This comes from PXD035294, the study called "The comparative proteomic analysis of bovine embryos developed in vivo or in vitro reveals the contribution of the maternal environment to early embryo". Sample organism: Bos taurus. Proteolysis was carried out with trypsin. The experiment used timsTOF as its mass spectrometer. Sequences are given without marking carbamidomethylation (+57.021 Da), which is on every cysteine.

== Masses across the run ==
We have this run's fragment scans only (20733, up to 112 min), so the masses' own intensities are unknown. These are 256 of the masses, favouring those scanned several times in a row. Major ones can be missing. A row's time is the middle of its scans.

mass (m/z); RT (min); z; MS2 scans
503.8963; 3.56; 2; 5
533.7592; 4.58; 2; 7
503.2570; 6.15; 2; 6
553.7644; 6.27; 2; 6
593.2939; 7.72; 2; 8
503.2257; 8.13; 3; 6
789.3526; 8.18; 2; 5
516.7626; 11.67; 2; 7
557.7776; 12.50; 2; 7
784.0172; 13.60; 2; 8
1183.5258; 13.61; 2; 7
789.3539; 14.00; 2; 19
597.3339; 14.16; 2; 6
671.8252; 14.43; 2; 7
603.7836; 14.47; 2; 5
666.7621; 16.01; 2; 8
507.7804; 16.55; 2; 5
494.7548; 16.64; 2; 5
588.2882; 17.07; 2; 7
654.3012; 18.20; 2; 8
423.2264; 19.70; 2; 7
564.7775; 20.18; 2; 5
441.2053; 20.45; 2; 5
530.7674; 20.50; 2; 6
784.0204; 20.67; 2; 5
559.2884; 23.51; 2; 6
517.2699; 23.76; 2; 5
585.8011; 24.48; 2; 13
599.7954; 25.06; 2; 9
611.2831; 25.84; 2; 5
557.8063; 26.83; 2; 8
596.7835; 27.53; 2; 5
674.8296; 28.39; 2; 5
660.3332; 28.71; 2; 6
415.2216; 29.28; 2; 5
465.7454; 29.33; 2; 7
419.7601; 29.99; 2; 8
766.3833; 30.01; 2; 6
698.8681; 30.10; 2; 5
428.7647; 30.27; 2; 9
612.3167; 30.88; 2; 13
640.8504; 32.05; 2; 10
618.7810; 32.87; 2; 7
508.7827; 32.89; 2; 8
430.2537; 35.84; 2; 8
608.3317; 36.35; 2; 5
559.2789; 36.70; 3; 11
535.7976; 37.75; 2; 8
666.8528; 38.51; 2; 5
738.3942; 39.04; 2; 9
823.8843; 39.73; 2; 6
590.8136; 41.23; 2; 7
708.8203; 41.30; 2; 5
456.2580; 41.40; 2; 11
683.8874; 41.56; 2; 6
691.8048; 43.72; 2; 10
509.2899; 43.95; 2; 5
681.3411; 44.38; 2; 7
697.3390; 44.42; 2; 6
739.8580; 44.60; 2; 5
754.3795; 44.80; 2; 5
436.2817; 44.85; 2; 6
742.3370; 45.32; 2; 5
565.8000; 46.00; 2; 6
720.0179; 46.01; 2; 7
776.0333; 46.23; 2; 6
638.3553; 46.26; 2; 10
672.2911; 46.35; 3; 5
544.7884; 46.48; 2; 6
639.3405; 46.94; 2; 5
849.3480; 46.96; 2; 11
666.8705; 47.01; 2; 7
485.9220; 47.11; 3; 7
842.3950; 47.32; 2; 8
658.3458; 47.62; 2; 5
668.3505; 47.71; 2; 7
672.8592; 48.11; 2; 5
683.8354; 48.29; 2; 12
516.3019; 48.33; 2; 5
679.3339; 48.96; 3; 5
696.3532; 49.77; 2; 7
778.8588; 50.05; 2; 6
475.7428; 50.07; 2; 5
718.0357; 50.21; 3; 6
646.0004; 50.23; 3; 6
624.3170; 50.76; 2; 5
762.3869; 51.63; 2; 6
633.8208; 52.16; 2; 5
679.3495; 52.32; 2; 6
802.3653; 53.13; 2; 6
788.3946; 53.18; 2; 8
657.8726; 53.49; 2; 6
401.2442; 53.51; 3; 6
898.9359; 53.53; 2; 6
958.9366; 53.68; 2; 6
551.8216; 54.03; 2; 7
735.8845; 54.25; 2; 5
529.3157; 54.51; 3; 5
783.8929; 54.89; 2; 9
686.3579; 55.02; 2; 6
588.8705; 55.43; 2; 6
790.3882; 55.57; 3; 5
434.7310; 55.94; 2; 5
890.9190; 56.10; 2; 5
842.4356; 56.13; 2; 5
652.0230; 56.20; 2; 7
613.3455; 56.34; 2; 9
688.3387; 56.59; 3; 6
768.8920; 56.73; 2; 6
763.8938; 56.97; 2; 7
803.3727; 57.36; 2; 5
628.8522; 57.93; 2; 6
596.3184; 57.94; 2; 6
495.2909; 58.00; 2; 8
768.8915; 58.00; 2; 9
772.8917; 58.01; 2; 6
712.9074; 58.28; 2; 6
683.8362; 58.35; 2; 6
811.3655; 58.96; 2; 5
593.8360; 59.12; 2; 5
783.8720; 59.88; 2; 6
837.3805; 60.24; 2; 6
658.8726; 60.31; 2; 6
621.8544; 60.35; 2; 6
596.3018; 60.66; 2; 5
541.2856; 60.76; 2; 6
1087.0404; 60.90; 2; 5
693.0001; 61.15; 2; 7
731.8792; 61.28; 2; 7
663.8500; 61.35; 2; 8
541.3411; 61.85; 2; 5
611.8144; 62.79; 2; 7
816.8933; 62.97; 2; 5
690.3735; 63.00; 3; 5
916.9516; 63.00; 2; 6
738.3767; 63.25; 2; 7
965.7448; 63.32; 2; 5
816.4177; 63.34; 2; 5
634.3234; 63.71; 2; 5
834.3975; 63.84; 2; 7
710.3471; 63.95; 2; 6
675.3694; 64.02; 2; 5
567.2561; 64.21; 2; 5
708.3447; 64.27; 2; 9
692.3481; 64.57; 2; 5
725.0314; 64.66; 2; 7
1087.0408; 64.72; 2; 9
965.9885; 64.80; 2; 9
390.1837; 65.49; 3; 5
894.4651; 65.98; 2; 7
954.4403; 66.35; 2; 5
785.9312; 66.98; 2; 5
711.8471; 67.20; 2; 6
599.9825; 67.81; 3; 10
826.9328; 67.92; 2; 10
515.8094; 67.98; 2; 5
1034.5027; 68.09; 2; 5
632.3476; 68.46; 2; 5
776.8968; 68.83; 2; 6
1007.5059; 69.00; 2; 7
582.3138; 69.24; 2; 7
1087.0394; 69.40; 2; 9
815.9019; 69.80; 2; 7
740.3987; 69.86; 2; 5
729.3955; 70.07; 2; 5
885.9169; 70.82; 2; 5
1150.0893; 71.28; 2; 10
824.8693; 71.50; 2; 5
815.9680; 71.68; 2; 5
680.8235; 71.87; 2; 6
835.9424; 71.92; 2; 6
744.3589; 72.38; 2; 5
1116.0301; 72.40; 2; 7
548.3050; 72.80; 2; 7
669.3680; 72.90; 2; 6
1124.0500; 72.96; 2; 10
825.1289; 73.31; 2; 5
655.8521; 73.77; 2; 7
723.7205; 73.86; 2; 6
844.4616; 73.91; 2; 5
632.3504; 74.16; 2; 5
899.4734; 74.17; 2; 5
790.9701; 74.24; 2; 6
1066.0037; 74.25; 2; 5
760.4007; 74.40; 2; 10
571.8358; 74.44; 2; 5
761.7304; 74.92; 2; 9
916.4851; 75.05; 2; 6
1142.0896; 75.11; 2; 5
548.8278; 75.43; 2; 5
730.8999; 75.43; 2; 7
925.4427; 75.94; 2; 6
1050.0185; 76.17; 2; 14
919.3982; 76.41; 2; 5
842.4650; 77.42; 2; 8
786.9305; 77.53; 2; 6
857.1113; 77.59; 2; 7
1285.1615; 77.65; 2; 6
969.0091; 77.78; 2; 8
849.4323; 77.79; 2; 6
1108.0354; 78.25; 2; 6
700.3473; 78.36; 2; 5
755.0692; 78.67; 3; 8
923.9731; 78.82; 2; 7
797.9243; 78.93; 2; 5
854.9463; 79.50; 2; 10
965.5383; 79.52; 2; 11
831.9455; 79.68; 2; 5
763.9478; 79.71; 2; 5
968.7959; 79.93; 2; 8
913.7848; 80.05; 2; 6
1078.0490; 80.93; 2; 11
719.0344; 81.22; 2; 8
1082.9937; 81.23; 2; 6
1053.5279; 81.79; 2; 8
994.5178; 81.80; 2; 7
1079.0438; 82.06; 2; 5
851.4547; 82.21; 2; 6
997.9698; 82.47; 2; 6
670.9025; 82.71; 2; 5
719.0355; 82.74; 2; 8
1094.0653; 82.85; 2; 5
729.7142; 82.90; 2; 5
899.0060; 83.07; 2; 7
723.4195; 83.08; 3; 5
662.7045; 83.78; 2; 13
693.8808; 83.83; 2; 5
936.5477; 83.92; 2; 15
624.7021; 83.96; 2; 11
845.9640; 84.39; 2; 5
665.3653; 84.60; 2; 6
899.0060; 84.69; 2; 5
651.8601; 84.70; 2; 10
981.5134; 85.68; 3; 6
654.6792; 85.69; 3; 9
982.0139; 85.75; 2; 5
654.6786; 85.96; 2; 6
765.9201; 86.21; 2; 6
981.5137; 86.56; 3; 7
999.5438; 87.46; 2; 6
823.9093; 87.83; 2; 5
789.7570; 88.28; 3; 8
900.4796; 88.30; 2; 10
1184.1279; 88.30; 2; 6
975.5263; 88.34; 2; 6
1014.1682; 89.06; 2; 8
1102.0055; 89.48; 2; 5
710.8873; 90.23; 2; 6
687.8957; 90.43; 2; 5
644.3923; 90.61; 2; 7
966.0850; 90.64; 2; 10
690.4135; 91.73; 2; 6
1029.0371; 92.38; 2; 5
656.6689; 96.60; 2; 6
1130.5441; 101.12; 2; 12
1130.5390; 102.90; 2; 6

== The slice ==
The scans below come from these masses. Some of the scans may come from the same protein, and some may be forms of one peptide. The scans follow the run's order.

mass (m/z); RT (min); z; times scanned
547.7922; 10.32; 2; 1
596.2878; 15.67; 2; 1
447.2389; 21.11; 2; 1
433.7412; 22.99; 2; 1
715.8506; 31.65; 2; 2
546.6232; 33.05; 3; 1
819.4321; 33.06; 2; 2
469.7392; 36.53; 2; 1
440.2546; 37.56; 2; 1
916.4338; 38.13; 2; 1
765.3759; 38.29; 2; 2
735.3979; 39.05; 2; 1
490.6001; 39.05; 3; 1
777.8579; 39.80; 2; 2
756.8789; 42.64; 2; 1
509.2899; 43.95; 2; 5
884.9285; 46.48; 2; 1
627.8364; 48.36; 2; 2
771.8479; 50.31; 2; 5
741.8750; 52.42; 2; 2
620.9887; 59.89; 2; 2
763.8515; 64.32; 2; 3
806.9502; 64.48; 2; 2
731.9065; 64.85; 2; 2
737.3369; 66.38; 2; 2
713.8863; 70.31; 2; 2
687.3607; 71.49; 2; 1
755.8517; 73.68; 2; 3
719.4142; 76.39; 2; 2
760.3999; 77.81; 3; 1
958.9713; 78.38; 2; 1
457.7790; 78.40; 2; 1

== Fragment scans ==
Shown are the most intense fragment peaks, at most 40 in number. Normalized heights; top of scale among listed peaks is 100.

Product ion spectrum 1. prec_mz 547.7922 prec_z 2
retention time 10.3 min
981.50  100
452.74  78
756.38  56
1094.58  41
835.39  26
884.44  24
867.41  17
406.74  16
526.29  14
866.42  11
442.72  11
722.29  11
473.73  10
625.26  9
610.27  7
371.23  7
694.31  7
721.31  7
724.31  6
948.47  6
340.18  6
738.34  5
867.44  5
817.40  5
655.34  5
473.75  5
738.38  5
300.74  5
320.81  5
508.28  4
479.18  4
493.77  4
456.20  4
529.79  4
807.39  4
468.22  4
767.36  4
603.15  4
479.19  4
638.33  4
Proposed sequence: LPQTEHELK - confident, 99%
Source protein: Structural maintenance of chromosomes protein (SMC4, E1BMZ9)
Interpreted peaks:
371.23 → y3-18
442.72 → y7^2
456.20 → internal PQTE
508.28 → y4-18
526.29 → y4
655.34 → y5
738.38 → y6-18
756.38 → y6
835.39 → b7
866.42 → y7-18
867.41 → y7-17
884.44 → y7
948.47 → b8
981.50 → y8
1094.58 → precursor

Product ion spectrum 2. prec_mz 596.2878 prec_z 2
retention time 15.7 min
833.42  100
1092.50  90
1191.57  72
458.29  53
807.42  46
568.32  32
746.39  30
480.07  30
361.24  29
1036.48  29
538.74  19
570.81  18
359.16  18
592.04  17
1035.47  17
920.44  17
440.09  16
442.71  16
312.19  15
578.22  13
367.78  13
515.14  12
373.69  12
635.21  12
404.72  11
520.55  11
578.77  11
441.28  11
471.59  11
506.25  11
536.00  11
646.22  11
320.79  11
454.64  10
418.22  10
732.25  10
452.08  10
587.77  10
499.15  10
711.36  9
Proposed sequence: VGDSSCQPTIK - confident, 99%
Source protein: Zona pellucida sperm-binding protein 2 (ZP2, Q9BH10)
Interpreted peaks:
312.19 → internal PTI
359.16 → b4
361.24 → y3
373.69 → y6^2
458.29 → y4
587.77 → precursor-17^2
746.39 → y6
833.42 → y7
920.44 → y8
1035.47 → y9
1092.50 → y10
1191.57 → precursor

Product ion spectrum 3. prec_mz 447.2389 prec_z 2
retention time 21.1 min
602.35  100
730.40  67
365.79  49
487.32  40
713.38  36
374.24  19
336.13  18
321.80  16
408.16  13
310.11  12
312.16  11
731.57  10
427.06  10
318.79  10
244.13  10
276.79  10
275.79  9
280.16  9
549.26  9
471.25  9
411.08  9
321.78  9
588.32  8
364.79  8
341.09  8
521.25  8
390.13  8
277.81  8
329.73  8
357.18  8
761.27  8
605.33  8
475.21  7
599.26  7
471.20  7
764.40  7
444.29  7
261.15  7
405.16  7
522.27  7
Proposed sequence: YQDILNK - confident, 99%
Source protein: IQ motif containing GTPase activating protein 2 (IQGAP2, A0AAA9TH36)
Interpreted peaks:
244.13 → y2-17
261.15 → y2
374.24 → y3
390.13 → b3-17
487.32 → y4
602.35 → y5
713.38 → y6-17
730.40 → y6

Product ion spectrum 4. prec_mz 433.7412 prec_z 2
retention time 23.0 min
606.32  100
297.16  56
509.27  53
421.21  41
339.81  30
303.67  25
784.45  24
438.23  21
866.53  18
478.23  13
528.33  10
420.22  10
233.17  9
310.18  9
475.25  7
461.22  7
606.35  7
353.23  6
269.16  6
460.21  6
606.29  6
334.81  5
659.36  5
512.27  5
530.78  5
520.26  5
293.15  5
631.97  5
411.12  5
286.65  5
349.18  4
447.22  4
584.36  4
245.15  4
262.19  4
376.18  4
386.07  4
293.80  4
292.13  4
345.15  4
Proposed sequence: FIPAQYK - confident, 98%
Source protein: Protein-arginine deiminase (PADI6, A0AAA9TGP5)
Interpreted peaks:
233.17 → a2
292.13 → internal QY
293.15 → y2-17
297.16 → internal PAQ
303.67 → y5^2
310.18 → y2
421.21 → y3-17
438.23 → y3
509.27 → y4
606.32 → y5

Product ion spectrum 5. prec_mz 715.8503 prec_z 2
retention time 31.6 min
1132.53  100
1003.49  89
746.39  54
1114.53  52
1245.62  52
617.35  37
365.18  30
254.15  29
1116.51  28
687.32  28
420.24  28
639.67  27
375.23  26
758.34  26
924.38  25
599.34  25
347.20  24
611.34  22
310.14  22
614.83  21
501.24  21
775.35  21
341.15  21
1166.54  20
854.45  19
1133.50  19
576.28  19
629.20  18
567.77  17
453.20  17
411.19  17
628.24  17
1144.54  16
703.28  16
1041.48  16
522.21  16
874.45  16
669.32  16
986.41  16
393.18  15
Proposed sequence: GQIEEQEELVEK - confident, 99%
Source protein: Pre-mRNA-processing factor 6 (PRPF6, Q2KJJ0)
Interpreted peaks:
375.23 → y3
411.19 → b4-17
599.34 → y5-18
617.35 → y5
746.39 → y6
874.45 → y7
1003.49 → y8
1114.53 → y9-18
1132.53 → y9
1245.62 → y10

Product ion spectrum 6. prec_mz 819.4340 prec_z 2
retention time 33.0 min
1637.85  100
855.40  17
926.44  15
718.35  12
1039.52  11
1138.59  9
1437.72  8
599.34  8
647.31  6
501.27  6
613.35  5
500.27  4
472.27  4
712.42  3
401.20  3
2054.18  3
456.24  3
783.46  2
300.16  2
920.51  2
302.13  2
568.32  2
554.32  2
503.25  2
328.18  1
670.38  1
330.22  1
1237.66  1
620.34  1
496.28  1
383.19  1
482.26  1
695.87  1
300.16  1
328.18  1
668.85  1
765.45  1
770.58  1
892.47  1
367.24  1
Proposed sequence: VTAEVVLAHAGSGSSPR - confident, 99%
Source protein: Dolichyl-diphosphooligosaccharide--protein glycosyltransferase subunit 1 (RPN1, A0AAA9TFB6)
Interpreted peaks:
300.16 → internal AEV
302.13 → internal TAE
328.18 → internal EVV
383.19 → b4-18
401.20 → b4
472.27 → a5
482.26 → b5-18
496.28 → b10^2
500.27 → b5
503.25 → y5
599.34 → b6
647.31 → y7
712.42 → b7
718.35 → y8
765.45 → b8-18
783.46 → b8
855.40 → y9
920.51 → b9
926.44 → y10
1039.52 → y11
1138.59 → y12
1237.66 → y13
1437.72 → y15
1637.85 → precursor

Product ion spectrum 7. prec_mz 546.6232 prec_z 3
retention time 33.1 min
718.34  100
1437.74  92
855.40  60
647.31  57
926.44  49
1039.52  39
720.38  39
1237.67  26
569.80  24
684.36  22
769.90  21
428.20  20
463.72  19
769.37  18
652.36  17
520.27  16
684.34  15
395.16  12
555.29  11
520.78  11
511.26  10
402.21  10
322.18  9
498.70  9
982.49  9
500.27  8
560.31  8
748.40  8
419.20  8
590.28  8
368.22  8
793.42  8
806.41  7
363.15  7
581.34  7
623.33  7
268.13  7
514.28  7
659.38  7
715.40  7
The same neutral mass as scan 6, in a different charge state and at about the same time. Shared peaks include scan 6's b5, y7, y8, y9, y10, y11, y13 and y15.
Proposed sequence: VTAEVVLAHAGSGSSPR - confident, 99%
Source protein: Dolichyl-diphosphooligosaccharide--protein glycosyltransferase subunit 1 (RPN1, A0AAA9TFB6)
Interpreted peaks:
322.18 → internal LAH
419.20 → y9-18^2
428.20 → y9^2
463.72 → y10^2
500.27 → b5
511.26 → y11-18^2
520.27 → y11^2
569.80 → y12^2
590.28 → y6
647.31 → y7
718.34 → y8
769.90 → y16^2
855.40 → y9
926.44 → y10
1039.52 → y11
1237.67 → y13
1437.74 → y15

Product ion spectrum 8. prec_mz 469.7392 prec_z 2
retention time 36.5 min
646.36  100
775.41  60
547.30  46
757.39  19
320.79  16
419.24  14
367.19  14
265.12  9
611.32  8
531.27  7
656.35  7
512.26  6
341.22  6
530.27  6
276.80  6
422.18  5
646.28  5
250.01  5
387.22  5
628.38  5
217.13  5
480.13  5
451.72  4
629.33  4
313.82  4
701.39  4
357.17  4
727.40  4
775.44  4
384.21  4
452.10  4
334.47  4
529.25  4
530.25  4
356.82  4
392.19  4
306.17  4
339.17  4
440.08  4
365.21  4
Proposed sequence: YEVQLMR - confident, 99%
Source protein: Lysosome-associated membrane glycoprotein 1 (LAMP1, Q05204)
Interpreted peaks:
265.12 → a2
419.24 → y3
530.27 → y4-17
547.30 → y4
629.33 → y5-17
646.36 → y5
757.39 → y6-18
775.41 → y6

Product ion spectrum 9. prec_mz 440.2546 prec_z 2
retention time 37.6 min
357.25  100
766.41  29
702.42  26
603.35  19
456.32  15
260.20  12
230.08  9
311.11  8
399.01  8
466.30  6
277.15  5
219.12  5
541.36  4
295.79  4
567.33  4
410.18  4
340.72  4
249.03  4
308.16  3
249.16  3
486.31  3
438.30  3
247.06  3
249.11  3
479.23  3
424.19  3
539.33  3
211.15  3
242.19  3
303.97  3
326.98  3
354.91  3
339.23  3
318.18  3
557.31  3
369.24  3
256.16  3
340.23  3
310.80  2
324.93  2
Proposed sequence: LYM(ox)VPLK - confident, 99%
Source protein: Zona pellucida sperm-binding protein 2 (ZP2, Q9BH10)
Interpreted peaks:
242.19 → y2-18
249.16 → a2
260.20 → y2
277.15 → b2
311.11 → internal YM(ox)
340.23 → y3-17
357.25 → y3
410.18 → internal YM(ox)V
424.19 → b3
456.32 → y4
603.35 → y5
702.42 → y6-64
766.41 → y6

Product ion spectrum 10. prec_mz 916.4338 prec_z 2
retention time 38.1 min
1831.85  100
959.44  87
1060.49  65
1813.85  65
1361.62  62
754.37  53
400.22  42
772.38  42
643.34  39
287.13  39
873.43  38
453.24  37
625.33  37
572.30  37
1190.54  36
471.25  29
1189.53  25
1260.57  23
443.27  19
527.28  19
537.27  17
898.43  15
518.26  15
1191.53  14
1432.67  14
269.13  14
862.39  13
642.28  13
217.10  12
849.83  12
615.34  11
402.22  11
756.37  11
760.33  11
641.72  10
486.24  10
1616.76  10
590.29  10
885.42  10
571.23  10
Proposed sequence: SQALATAETPSEEIDNR - confident, 99%
Source protein: Structural maintenance of chromosomes protein (SMC4, E1BMZ9)
Interpreted peaks:
269.13 → b3-18
287.13 → b3
400.22 → b4
453.24 → b5-18
471.25 → b5
572.30 → b6
615.34 → a7
625.33 → b7-18
643.34 → b7
754.37 → b8-18
772.38 → b8
862.39 → y7
873.43 → b9
959.44 → y8
1060.49 → y9
1189.53 → y10
1190.54 → y10 isotope
1260.57 → y11
1361.62 → y12
1432.67 → y13
1616.76 → y15
1831.85 → precursor

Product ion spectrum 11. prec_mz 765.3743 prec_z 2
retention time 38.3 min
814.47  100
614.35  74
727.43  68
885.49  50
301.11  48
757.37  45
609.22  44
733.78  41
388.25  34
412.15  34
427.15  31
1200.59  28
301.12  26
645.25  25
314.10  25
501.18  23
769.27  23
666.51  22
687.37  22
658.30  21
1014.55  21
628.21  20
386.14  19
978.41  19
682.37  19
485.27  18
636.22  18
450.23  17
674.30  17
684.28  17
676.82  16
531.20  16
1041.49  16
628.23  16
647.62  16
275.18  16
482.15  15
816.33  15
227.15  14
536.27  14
Proposed sequence: NTNDAEASLPEIQK - confident, 99%
Source protein: Structural maintenance of chromosomes protein (SMC4, E1BMZ9)
Interpreted peaks:
275.18 → y2
301.11 → internal NDA
388.25 → y3
427.15 → b4-18
614.35 → y5
628.23 → b6-17
645.25 → b6
727.43 → y6
814.47 → y7
885.49 → y8
1014.55 → y9
1200.59 → y11

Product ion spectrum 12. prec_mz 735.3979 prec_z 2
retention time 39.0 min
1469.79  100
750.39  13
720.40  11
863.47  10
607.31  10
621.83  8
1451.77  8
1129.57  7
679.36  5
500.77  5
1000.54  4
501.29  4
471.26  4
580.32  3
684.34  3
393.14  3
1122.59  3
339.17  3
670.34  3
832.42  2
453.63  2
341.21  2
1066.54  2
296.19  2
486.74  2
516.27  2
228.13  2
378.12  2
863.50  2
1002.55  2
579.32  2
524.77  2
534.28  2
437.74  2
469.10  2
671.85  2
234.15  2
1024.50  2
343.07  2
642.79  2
Proposed sequence: LNLEHIATSSAVSK - confident, 99%
Source protein: Vacuolar protein sorting-associated protein 35 (VPS35, Q2HJG5)
Interpreted peaks:
228.13 → b2
234.15 → y2
341.21 → b3
437.74 → b8-18^2
500.77 → y10^2
524.77 → b10-18^2
579.32 → a5
607.31 → b5
621.83 → y12^2
670.34 → y13-17^2
679.36 → y7
720.40 → b6
750.39 → y8
863.47 → y9
1000.54 → y10
1066.54 → b10
1129.57 → y11
1469.79 → precursor

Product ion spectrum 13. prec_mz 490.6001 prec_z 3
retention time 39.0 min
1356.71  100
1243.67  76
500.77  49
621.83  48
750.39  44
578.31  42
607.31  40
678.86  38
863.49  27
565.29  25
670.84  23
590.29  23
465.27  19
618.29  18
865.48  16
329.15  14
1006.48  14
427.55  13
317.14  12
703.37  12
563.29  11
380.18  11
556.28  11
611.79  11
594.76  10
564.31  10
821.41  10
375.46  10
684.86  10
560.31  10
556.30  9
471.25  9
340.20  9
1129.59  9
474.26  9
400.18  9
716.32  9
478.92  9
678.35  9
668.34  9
Same neutral mass as scan 12, at another charge and at about the same time. Recurring here: scan 12's b5, y8, y9, y10^2, y11 and y12^2.
Proposed sequence: LNLEHIATSSAVSK - confident, 99%
Source protein: Vacuolar protein sorting-associated protein 35 (VPS35, Q2HJG5)
Interpreted peaks:
474.26 → y5-17
500.77 → y10^2
556.28 → y11-18^2
560.31 → y6-18
565.29 → y11^2
578.31 → y6
590.29 → b5-17
607.31 → b5
621.83 → y12^2
678.86 → y13^2
703.37 → b6-17
750.39 → y8
863.49 → y9
1129.59 → y11
1356.71 → y13

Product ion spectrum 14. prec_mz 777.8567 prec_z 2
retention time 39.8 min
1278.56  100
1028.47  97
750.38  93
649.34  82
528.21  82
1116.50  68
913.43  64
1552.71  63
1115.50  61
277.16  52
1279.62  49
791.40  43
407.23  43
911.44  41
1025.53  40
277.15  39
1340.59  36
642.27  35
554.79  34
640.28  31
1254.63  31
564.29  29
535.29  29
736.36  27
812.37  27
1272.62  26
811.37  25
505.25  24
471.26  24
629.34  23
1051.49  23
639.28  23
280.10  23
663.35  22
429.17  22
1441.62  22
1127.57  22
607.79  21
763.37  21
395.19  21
Proposed sequence: IYYSDYTNQM(ox)IK - confident, 99%
Source protein: Low-density lipoprotein receptor-related protein 2 (LRP2, F1N6H1)
Interpreted peaks:
277.16 → b2
407.23 → y3
535.29 → y4
642.27 → b5
649.34 → y5
750.38 → y6
913.43 → y7
1028.47 → y8
1115.50 → y9
1116.50 → y9 isotope
1278.56 → y10
1441.62 → y11

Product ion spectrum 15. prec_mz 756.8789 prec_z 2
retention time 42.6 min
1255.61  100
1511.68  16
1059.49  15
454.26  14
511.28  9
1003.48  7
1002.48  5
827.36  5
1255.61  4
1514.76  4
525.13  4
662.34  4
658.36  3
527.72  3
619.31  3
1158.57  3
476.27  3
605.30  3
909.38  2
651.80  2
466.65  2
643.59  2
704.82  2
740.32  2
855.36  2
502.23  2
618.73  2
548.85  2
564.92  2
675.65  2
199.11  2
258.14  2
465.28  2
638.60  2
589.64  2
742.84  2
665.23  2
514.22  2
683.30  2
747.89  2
Proposed sequence: SGLPVGPENGEELSK - probable, 90%
Source protein: Signal recognition particle receptor subunit alpha (SRPRA, Q3MHE8)
Interpreted peaks:
258.14 → b3
454.26 → b5
476.27 → y4
511.28 → b6
619.31 → y12-18^2
662.34 → y6
1059.49 → y10
1255.61 → y12

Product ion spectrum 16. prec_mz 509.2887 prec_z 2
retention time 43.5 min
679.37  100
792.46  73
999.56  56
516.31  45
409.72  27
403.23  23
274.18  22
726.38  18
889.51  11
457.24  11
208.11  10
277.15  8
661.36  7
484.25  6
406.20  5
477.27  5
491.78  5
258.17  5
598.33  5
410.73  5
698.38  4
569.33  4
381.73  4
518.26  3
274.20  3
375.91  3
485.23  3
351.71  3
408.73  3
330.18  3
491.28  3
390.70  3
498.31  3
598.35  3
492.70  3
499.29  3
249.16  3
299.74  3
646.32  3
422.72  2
Proposed sequence: QPIYLEVR - confident, 99%
Source protein: Zona pellucida sperm-binding protein 2 (ZP2, Q9BH10)
Interpreted peaks:
208.11 → b2-18
249.16 → internal IY-28
274.18 → y2
277.15 → internal IY
403.23 → y3
406.20 → internal YLE
484.25 → b4-18
485.23 → b4-17
498.31 → y4-18
516.31 → y4
679.37 → y5
726.38 → b6-18
792.46 → y6
889.51 → y7

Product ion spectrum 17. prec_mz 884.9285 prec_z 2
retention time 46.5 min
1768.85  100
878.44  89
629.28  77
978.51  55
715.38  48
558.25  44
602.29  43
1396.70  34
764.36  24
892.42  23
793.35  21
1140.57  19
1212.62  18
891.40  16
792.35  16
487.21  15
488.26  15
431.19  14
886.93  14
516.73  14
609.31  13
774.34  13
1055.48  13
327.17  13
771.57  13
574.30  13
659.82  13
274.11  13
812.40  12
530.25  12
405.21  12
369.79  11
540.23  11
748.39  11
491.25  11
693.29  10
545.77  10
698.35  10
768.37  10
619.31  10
Proposed sequence: SGEVGGAAYVYINQQGR - confident, 99%
Source protein: Integrin alpha-6 (ITGA6, E1BFQ6)
Interpreted peaks:
274.11 → b3
405.21 → internal AAYV
487.21 → b6
488.26 → y4
540.23 → b7-18
558.25 → b7
602.29 → y5
629.28 → b8
698.35 → y6-17
715.38 → y6
748.39 → y14^2
774.34 → b9-18
792.35 → b9
878.44 → y7
891.40 → b10
1140.57 → y9
1396.70 → y13
1768.85 → precursor

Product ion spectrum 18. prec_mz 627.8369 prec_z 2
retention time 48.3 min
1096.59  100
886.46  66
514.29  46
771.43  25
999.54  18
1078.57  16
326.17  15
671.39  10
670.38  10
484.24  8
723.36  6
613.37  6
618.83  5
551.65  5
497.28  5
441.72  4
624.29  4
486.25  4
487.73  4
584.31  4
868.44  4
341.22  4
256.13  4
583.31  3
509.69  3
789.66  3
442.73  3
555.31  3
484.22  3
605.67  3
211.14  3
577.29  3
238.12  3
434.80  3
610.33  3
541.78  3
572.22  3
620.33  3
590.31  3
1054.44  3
Proposed sequence: GTPLDTGVPLER - confident, 99%
Source protein: Pyruvate carboxylase, mitochondrial (PC, Q29RK2)
Interpreted peaks:
211.14 → internal PL
238.12 → b3-18
256.13 → b3
326.17 → internal PLD
484.24 → b5
497.28 → y4-17
514.29 → y4
583.31 → internal PLDTGV
590.31 → y11-18^2
613.37 → y5
618.83 → precursor-18^2
624.29 → b7-18
670.38 → y6
723.36 → b8-18
771.43 → y7
868.44 → y8-18
886.46 → y8
999.54 → y9
1078.57 → y10-18
1096.59 → y10

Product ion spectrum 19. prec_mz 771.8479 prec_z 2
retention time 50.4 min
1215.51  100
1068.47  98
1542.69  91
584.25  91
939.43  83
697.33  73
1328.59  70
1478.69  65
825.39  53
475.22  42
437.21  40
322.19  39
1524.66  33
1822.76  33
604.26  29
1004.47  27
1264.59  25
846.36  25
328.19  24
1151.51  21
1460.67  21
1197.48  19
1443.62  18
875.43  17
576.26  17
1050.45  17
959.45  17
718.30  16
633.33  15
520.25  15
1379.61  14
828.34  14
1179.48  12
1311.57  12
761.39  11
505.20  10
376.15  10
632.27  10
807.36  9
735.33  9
Proposed sequence: VDIM(ox)ENQIM(ox)DFR - confident, 99%
Source protein: Glutathione S-transferase (GSTM3, Q2KIV8)
Interpreted peaks:
322.19 → y2
328.19 → b3
376.15 → internal DIM(ox)
437.21 → y3
475.22 → b4
505.20 → internal DIM(ox)E
520.25 → y4-64
584.25 → y4
604.26 → b5
633.33 → y5-64
697.33 → y5
718.30 → b6
761.39 → y6-64
825.39 → y6
846.36 → b7
875.43 → y7-64
939.43 → y7
959.45 → b8
1004.47 → y8-64
1068.47 → y8
1151.51 → y9-64
1215.51 → y9
1264.59 → y10-64
1311.57 → y10-17
1328.59 → y10
1379.61 → y11-64
1443.62 → y11
1542.69 → precursor

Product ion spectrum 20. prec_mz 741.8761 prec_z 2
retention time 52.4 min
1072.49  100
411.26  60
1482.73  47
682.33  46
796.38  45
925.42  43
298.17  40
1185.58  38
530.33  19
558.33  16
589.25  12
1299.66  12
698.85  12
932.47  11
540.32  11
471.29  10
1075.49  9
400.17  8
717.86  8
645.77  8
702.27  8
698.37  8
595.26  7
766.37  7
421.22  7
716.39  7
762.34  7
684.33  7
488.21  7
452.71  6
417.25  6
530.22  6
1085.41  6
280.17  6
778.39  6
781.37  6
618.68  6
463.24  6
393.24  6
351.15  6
Proposed sequence: SPIIFENPTYSSK - confident, 99%
Source protein: Low-density lipoprotein receptor-related protein 2 (LRP2, F1N6H1)
Interpreted peaks:
280.17 → b3-18
298.17 → b3
393.24 → b4-18
411.26 → b4
471.29 → internal PIIF
488.21 → internal FENP
530.33 → a5
540.32 → b5-18
558.33 → b5
682.33 → y6
698.37 → y12^2
796.38 → y7
925.42 → y8
1072.49 → y9
1185.58 → y10
1482.73 → precursor

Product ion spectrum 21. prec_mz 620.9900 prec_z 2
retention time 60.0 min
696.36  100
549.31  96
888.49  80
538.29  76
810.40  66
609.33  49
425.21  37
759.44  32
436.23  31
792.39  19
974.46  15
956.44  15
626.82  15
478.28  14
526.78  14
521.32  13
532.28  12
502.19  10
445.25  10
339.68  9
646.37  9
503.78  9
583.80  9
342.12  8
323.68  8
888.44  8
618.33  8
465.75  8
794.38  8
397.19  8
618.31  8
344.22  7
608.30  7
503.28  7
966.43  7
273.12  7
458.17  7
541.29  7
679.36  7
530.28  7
Proposed sequence: unknown

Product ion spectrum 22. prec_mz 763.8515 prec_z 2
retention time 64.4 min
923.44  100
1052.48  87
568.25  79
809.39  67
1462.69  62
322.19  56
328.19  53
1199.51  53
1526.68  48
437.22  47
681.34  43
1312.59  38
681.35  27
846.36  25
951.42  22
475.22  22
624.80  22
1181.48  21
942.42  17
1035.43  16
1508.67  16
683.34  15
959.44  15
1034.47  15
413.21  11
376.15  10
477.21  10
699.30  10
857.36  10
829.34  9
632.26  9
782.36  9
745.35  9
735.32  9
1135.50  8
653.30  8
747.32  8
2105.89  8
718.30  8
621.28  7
Relative to scan 19, this peptide measures about 15.99 Da lighter. Shared peaks include that scan's b3, b4, b6, b7, b8, y2 and y3. Moved by the same mass: scan 19's y4 to 568.25, y5 to 681.34, y6 to 809.39, y7 to 923.44, y8 to 1052.48.
Proposed sequence: VDIM(ox)ENQIMDFR - confident, 99%
Source protein: Glutathione S-transferase (GSTM3, Q2KIV8)
Interpreted peaks:
322.19 → y2
328.19 → b3
376.15 → internal DIM(ox)
437.22 → y3
475.22 → b4
568.25 → y4
681.34 → y5
718.30 → b6
782.36 → b7-64
809.39 → y6
829.34 → b7-17
846.36 → b7
923.44 → y7
942.42 → b8-17
959.44 → b8
1034.47 → y8-18
1052.48 → y8
1199.51 → y9
1312.59 → y10
1526.68 → precursor

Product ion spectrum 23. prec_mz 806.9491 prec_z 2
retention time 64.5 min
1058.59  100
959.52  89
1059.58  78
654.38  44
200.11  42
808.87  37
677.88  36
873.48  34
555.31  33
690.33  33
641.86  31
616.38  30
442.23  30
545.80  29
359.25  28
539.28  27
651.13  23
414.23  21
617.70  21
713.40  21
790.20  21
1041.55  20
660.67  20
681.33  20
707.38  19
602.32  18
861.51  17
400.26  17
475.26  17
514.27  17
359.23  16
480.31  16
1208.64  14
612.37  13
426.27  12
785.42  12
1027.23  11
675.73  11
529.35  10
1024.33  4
Proposed sequence: ELAQLVSQQSGLIAR - probable, 90%
Source protein: Angiopoietin like 6 (ANGPTL6, A0A3S5ZPN1)
Interpreted peaks:
359.25 → y3
426.27 → internal LAQL
442.23 → b4
529.35 → y5
555.31 → b5
616.38 → y6
641.86 → y12-17^2
654.38 → b6
959.52 → y9
1041.55 → y10-17
1058.59 → y10

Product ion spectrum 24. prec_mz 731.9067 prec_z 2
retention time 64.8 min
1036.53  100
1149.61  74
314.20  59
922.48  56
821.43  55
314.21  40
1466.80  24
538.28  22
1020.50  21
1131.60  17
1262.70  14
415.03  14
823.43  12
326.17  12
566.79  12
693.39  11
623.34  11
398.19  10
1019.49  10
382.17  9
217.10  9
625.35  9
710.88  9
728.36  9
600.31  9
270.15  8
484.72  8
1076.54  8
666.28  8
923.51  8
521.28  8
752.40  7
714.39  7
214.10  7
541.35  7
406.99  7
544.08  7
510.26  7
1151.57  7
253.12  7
Proposed sequence: SLIINTSPVEVYK - confident, 99%
Source protein: IQ motif containing GTPase activating protein 2 (IQGAP2, A0AAA9TH36)
Interpreted peaks:
314.20 → b3
510.26 → y9-17^2
538.28 → y4
566.79 → y10-17^2
623.34 → y11-17^2
625.35 → b6-17
821.43 → y7
922.48 → y8
1019.49 → y9-17
1036.53 → y9
1131.60 → y10-18
1149.61 → y10
1262.70 → y11

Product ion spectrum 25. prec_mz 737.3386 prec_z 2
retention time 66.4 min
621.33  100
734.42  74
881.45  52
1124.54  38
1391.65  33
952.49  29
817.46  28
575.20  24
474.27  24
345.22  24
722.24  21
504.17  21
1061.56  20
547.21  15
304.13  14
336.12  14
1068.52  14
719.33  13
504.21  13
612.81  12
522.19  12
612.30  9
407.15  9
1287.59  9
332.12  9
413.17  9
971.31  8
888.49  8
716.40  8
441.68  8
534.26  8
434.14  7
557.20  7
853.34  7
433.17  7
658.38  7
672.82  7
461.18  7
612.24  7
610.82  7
Proposed sequence: EGYGDAM(ox)LFEGLR - confident, 99%
Source protein: Protein-arginine deiminase (PADI6, A0AAA9TGP5)
Interpreted peaks:
332.12 → b3-18
336.12 → internal YGD
345.22 → y3
407.15 → b4
474.27 → y4
504.17 → b5-18
534.26 → y9^2
575.20 → b6-18
621.33 → y5
672.82 → y12^2
716.40 → y6-18
722.24 → b7-18
734.42 → y6
853.34 → b8
881.45 → y7
888.49 → y8-64
952.49 → y8
1124.54 → y10
1287.59 → y11

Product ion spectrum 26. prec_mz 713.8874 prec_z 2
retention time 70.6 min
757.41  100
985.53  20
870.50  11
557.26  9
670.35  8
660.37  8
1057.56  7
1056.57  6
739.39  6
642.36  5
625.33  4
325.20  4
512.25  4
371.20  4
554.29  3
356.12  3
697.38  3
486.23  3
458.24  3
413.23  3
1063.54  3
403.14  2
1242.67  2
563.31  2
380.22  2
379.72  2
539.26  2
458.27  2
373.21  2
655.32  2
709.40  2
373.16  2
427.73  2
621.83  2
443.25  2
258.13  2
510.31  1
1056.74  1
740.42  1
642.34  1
Proposed sequence: ALWADLPPSTISR - confident, 99%
Source protein: Zona pellucida sperm-binding protein 2 (ZP2, Q9BH10)
Interpreted peaks:
371.20 → b3
458.27 → y4-18
486.23 → internal LWAD
539.26 → b5-18
557.26 → b5
563.31 → y5
621.83 → y11^2
642.36 → y6-18
660.37 → y6
670.35 → b6
739.39 → y7-18
757.41 → y7
870.50 → y8
985.53 → y9
1056.57 → y10
1242.67 → y11

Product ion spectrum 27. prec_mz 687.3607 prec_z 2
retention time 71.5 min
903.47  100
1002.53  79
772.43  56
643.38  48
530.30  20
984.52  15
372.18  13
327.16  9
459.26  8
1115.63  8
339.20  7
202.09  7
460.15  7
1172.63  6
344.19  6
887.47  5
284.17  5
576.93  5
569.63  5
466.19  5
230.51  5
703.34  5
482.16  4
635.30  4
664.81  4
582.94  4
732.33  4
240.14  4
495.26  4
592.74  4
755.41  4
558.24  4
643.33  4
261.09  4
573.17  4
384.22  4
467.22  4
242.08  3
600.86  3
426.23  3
Proposed sequence: NSGIVMEIANGLR - confident, 99%
Source protein: Zona pellucida sperm-binding protein 2 (ZP2, Q9BH10)
Interpreted peaks:
202.09 → b2
242.08 → b3-17
261.09 → internal ME
344.19 → a4
372.18 → b4
459.26 → y4
530.30 → y5
643.38 → y6
755.41 → y7-17
772.43 → y7
903.47 → y8
984.52 → y9-18
1002.53 → y9
1115.63 → y10
1172.63 → y11

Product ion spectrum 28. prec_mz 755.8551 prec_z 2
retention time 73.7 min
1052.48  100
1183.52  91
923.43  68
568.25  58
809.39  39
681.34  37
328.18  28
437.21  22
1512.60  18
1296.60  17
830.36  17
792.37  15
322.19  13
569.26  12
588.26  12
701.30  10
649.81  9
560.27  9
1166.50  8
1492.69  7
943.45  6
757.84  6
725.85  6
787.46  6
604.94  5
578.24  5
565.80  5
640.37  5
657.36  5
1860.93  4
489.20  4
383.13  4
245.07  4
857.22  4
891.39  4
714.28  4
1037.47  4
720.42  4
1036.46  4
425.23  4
Against scan 22, this peptide measures about 15.99 Da lighter. Recurring here: that scan's b3, y2, y3, y4, y5, y6, y7 and y8. Shifted by that mass: scan 22's b7 to 830.36, b8 to 943.45, y9 to 1183.52, y10 to 1296.60.
Proposed sequence: VDIMENQIMDFR - confident, 99%
Source protein: Glutathione S-transferase (GSTM3, Q2KIV8)
Interpreted peaks:
322.19 → y2
328.18 → b3
437.21 → y3
489.20 → internal DIME
560.27 → a5
568.25 → y4
588.26 → b5
681.34 → y5
792.37 → y6-17
809.39 → y6
830.36 → b7
923.43 → y7
943.45 → b8
1052.48 → y8
1166.50 → y9-17
1183.52 → y9
1296.60 → y10

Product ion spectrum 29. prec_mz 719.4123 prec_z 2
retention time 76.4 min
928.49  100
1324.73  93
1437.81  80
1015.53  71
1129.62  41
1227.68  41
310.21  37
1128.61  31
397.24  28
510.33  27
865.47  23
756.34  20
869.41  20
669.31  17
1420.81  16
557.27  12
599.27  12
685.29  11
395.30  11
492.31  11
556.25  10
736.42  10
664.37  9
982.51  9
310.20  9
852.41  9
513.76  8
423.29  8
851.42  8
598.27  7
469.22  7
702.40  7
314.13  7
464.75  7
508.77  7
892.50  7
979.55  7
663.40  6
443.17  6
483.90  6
Proposed sequence: IPVLSPEELEAIK - confident, 99%
Source protein: Structural maintenance of chromosomes protein (SMC4, E1BMZ9)
Interpreted peaks:
310.21 → b3
395.30 → a4
423.29 → b4
464.75 → y8^2
469.22 → internal PEEL
492.31 → b5-18
510.33 → b5
598.27 → internal PEELE
669.31 → internal PEELEA
702.40 → y6
736.42 → b7
865.47 → b8
928.49 → y8
1015.53 → y9
1128.61 → y10
1129.62 → y10 isotope
1227.68 → y11
1324.73 → y12
1437.81 → precursor

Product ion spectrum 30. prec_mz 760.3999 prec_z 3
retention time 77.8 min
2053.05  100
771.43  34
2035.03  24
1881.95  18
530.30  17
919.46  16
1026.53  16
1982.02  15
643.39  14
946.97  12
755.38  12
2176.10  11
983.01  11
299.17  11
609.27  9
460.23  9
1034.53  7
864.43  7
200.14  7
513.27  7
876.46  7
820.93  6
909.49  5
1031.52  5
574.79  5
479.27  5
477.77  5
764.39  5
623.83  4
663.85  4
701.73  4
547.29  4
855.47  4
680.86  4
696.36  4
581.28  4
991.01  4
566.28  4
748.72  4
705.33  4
Proposed sequence: NIAVNQLHNSGIVM(ox)EIANGLR - probable, 90%
Source protein: Zona pellucida sperm-binding protein 2 (ZP2, Q9BH10)
Interpreted peaks:
200.14 → a2
299.17 → b3
460.23 → y8^2
513.27 → y5-17
530.30 → y5
566.28 → b11-17^2
574.79 → b11^2
643.39 → y6
680.86 → b13^2
755.38 → y14-17^2
919.46 → y8
991.01 → y18^2
1026.53 → y19^2
1881.95 → y17
2035.03 → y19-17

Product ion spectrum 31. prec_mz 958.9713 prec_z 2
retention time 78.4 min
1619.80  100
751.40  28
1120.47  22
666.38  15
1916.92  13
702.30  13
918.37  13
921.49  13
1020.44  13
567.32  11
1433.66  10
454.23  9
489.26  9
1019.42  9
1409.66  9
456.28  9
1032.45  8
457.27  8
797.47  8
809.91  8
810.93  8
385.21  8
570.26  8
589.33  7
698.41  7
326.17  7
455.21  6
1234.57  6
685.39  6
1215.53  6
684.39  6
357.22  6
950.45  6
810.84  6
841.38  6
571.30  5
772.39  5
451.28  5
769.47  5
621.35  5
Proposed sequence: VDGLVSLLTTSEDADEPR - probable, 90%
Source protein: Galactokinase (GALK1, A6H768)
Interpreted peaks:
385.21 → b4
570.26 → y5-17
571.30 → b6
666.38 → b7-18
684.39 → b7
702.30 → y6
769.47 → a8
797.47 → b8
918.37 → y8
950.45 → precursor-17^2
1019.42 → y9
1120.47 → y10
1215.53 → y11-18
1433.66 → y13
1916.92 → precursor

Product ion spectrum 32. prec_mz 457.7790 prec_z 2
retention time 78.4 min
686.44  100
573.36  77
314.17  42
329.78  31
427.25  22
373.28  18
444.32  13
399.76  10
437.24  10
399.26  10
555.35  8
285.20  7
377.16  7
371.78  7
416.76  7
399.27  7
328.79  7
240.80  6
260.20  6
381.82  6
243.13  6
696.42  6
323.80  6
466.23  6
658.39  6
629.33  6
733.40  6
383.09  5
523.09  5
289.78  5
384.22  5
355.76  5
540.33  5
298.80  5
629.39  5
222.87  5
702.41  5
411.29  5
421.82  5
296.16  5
Proposed sequence: DIIEALLK - confident, 99%
Source protein: SCARB2 protein (SCARB2, A6QQP4)
Interpreted peaks:
243.13 → internal IE
260.20 → y2
296.16 → internal IEA-18
314.17 → internal IEA
373.28 → y3
427.25 → internal IIEA
444.32 → y4
555.35 → y5-18
573.36 → y5
686.44 → y6

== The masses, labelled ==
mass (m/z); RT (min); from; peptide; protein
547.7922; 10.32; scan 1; LPQTEHELK; SMC4
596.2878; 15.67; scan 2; VGDSSCQPTIK; ZP2
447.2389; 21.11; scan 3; YQDILNK; IQGAP2
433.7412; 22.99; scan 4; FIPAQYK; PADI6
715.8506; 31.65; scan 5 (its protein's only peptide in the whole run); GQIEEQEELVEK; PRPF6 (rests on one peptide)
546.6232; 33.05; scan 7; VTAEVVLAHAGSGSSPR; RPN1
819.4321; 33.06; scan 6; VTAEVVLAHAGSGSSPR; RPN1
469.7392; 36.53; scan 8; YEVQLMR; LAMP1
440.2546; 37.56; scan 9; LYM(ox)VPLK; ZP2
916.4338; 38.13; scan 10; SQALATAETPSEEIDNR; SMC4
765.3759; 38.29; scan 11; NTNDAEASLPEIQK; SMC4
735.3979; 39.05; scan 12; LNLEHIATSSAVSK; VPS35
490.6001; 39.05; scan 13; LNLEHIATSSAVSK; VPS35
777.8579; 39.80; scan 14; IYYSDYTNQM(ox)IK; LRP2
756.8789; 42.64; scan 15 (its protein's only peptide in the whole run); SGLPVGPENGEELSK; SRPRA (rests on one peptide)
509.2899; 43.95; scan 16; QPIYLEVR; ZP2
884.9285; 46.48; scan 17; SGEVGGAAYVYINQQGR; ITGA6
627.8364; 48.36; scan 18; GTPLDTGVPLER; PC
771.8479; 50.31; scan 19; VDIM(ox)ENQIM(ox)DFR; GSTM3
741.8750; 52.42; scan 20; SPIIFENPTYSSK; LRP2
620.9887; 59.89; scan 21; unknown; -
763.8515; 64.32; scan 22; VDIM(ox)ENQIMDFR; GSTM3
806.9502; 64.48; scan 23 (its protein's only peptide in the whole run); ELAQLVSQQSGLIAR; ANGPTL6 (rests on one peptide)
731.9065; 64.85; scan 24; SLIINTSPVEVYK; IQGAP2
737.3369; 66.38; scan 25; EGYGDAM(ox)LFEGLR; PADI6
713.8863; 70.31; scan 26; ALWADLPPSTISR; ZP2
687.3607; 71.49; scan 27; NSGIVMEIANGLR; ZP2
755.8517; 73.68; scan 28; VDIMENQIMDFR; GSTM3
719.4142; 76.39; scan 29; IPVLSPEELEAIK; SMC4
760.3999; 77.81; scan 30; NIAVNQLHNSGIVM(ox)EIANGLR; ZP2
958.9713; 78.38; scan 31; VDGLVSLLTTSEDADEPR; GALK1
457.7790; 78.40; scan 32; DIIEALLK; SCARB2

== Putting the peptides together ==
- Scans 1, 10, 11 and 29: 4 peptides of Structural maintenance of chromosomes protein (SMC4, E1BMZ9). These scans cover residues 40-56, 548-556, 975-988 and 1055-1067 of its 1288 residues.
- Scans 2, 9, 16, 26, 27 and 30: 6 peptides of Zona pellucida sperm-binding protein 2 (ZP2, Q9BH10). These scans cover residues 232-238, 288-308, 393-403, 438-450 and 517-524 of its 713 residues.
- Scans 3 and 24: 2 peptides of IQ motif containing GTPase activating protein 2 (IQGAP2, A0AAA9TH36). These scans cover residues 997-1009 and 1393-1399 of its 1575 residues.
- Scans 4 and 25: 2 peptides of Protein-arginine deiminase (PADI6, A0AAA9TGP5). These scans cover residues 481-487 and 514-526 of its 688 residues.
- Scans 14 and 20: 2 peptides of Low-density lipoprotein receptor-related protein 2 (LRP2, F1N6H1). These scans cover residues 2476-2487 and 4512-4524 of its 4649 residues.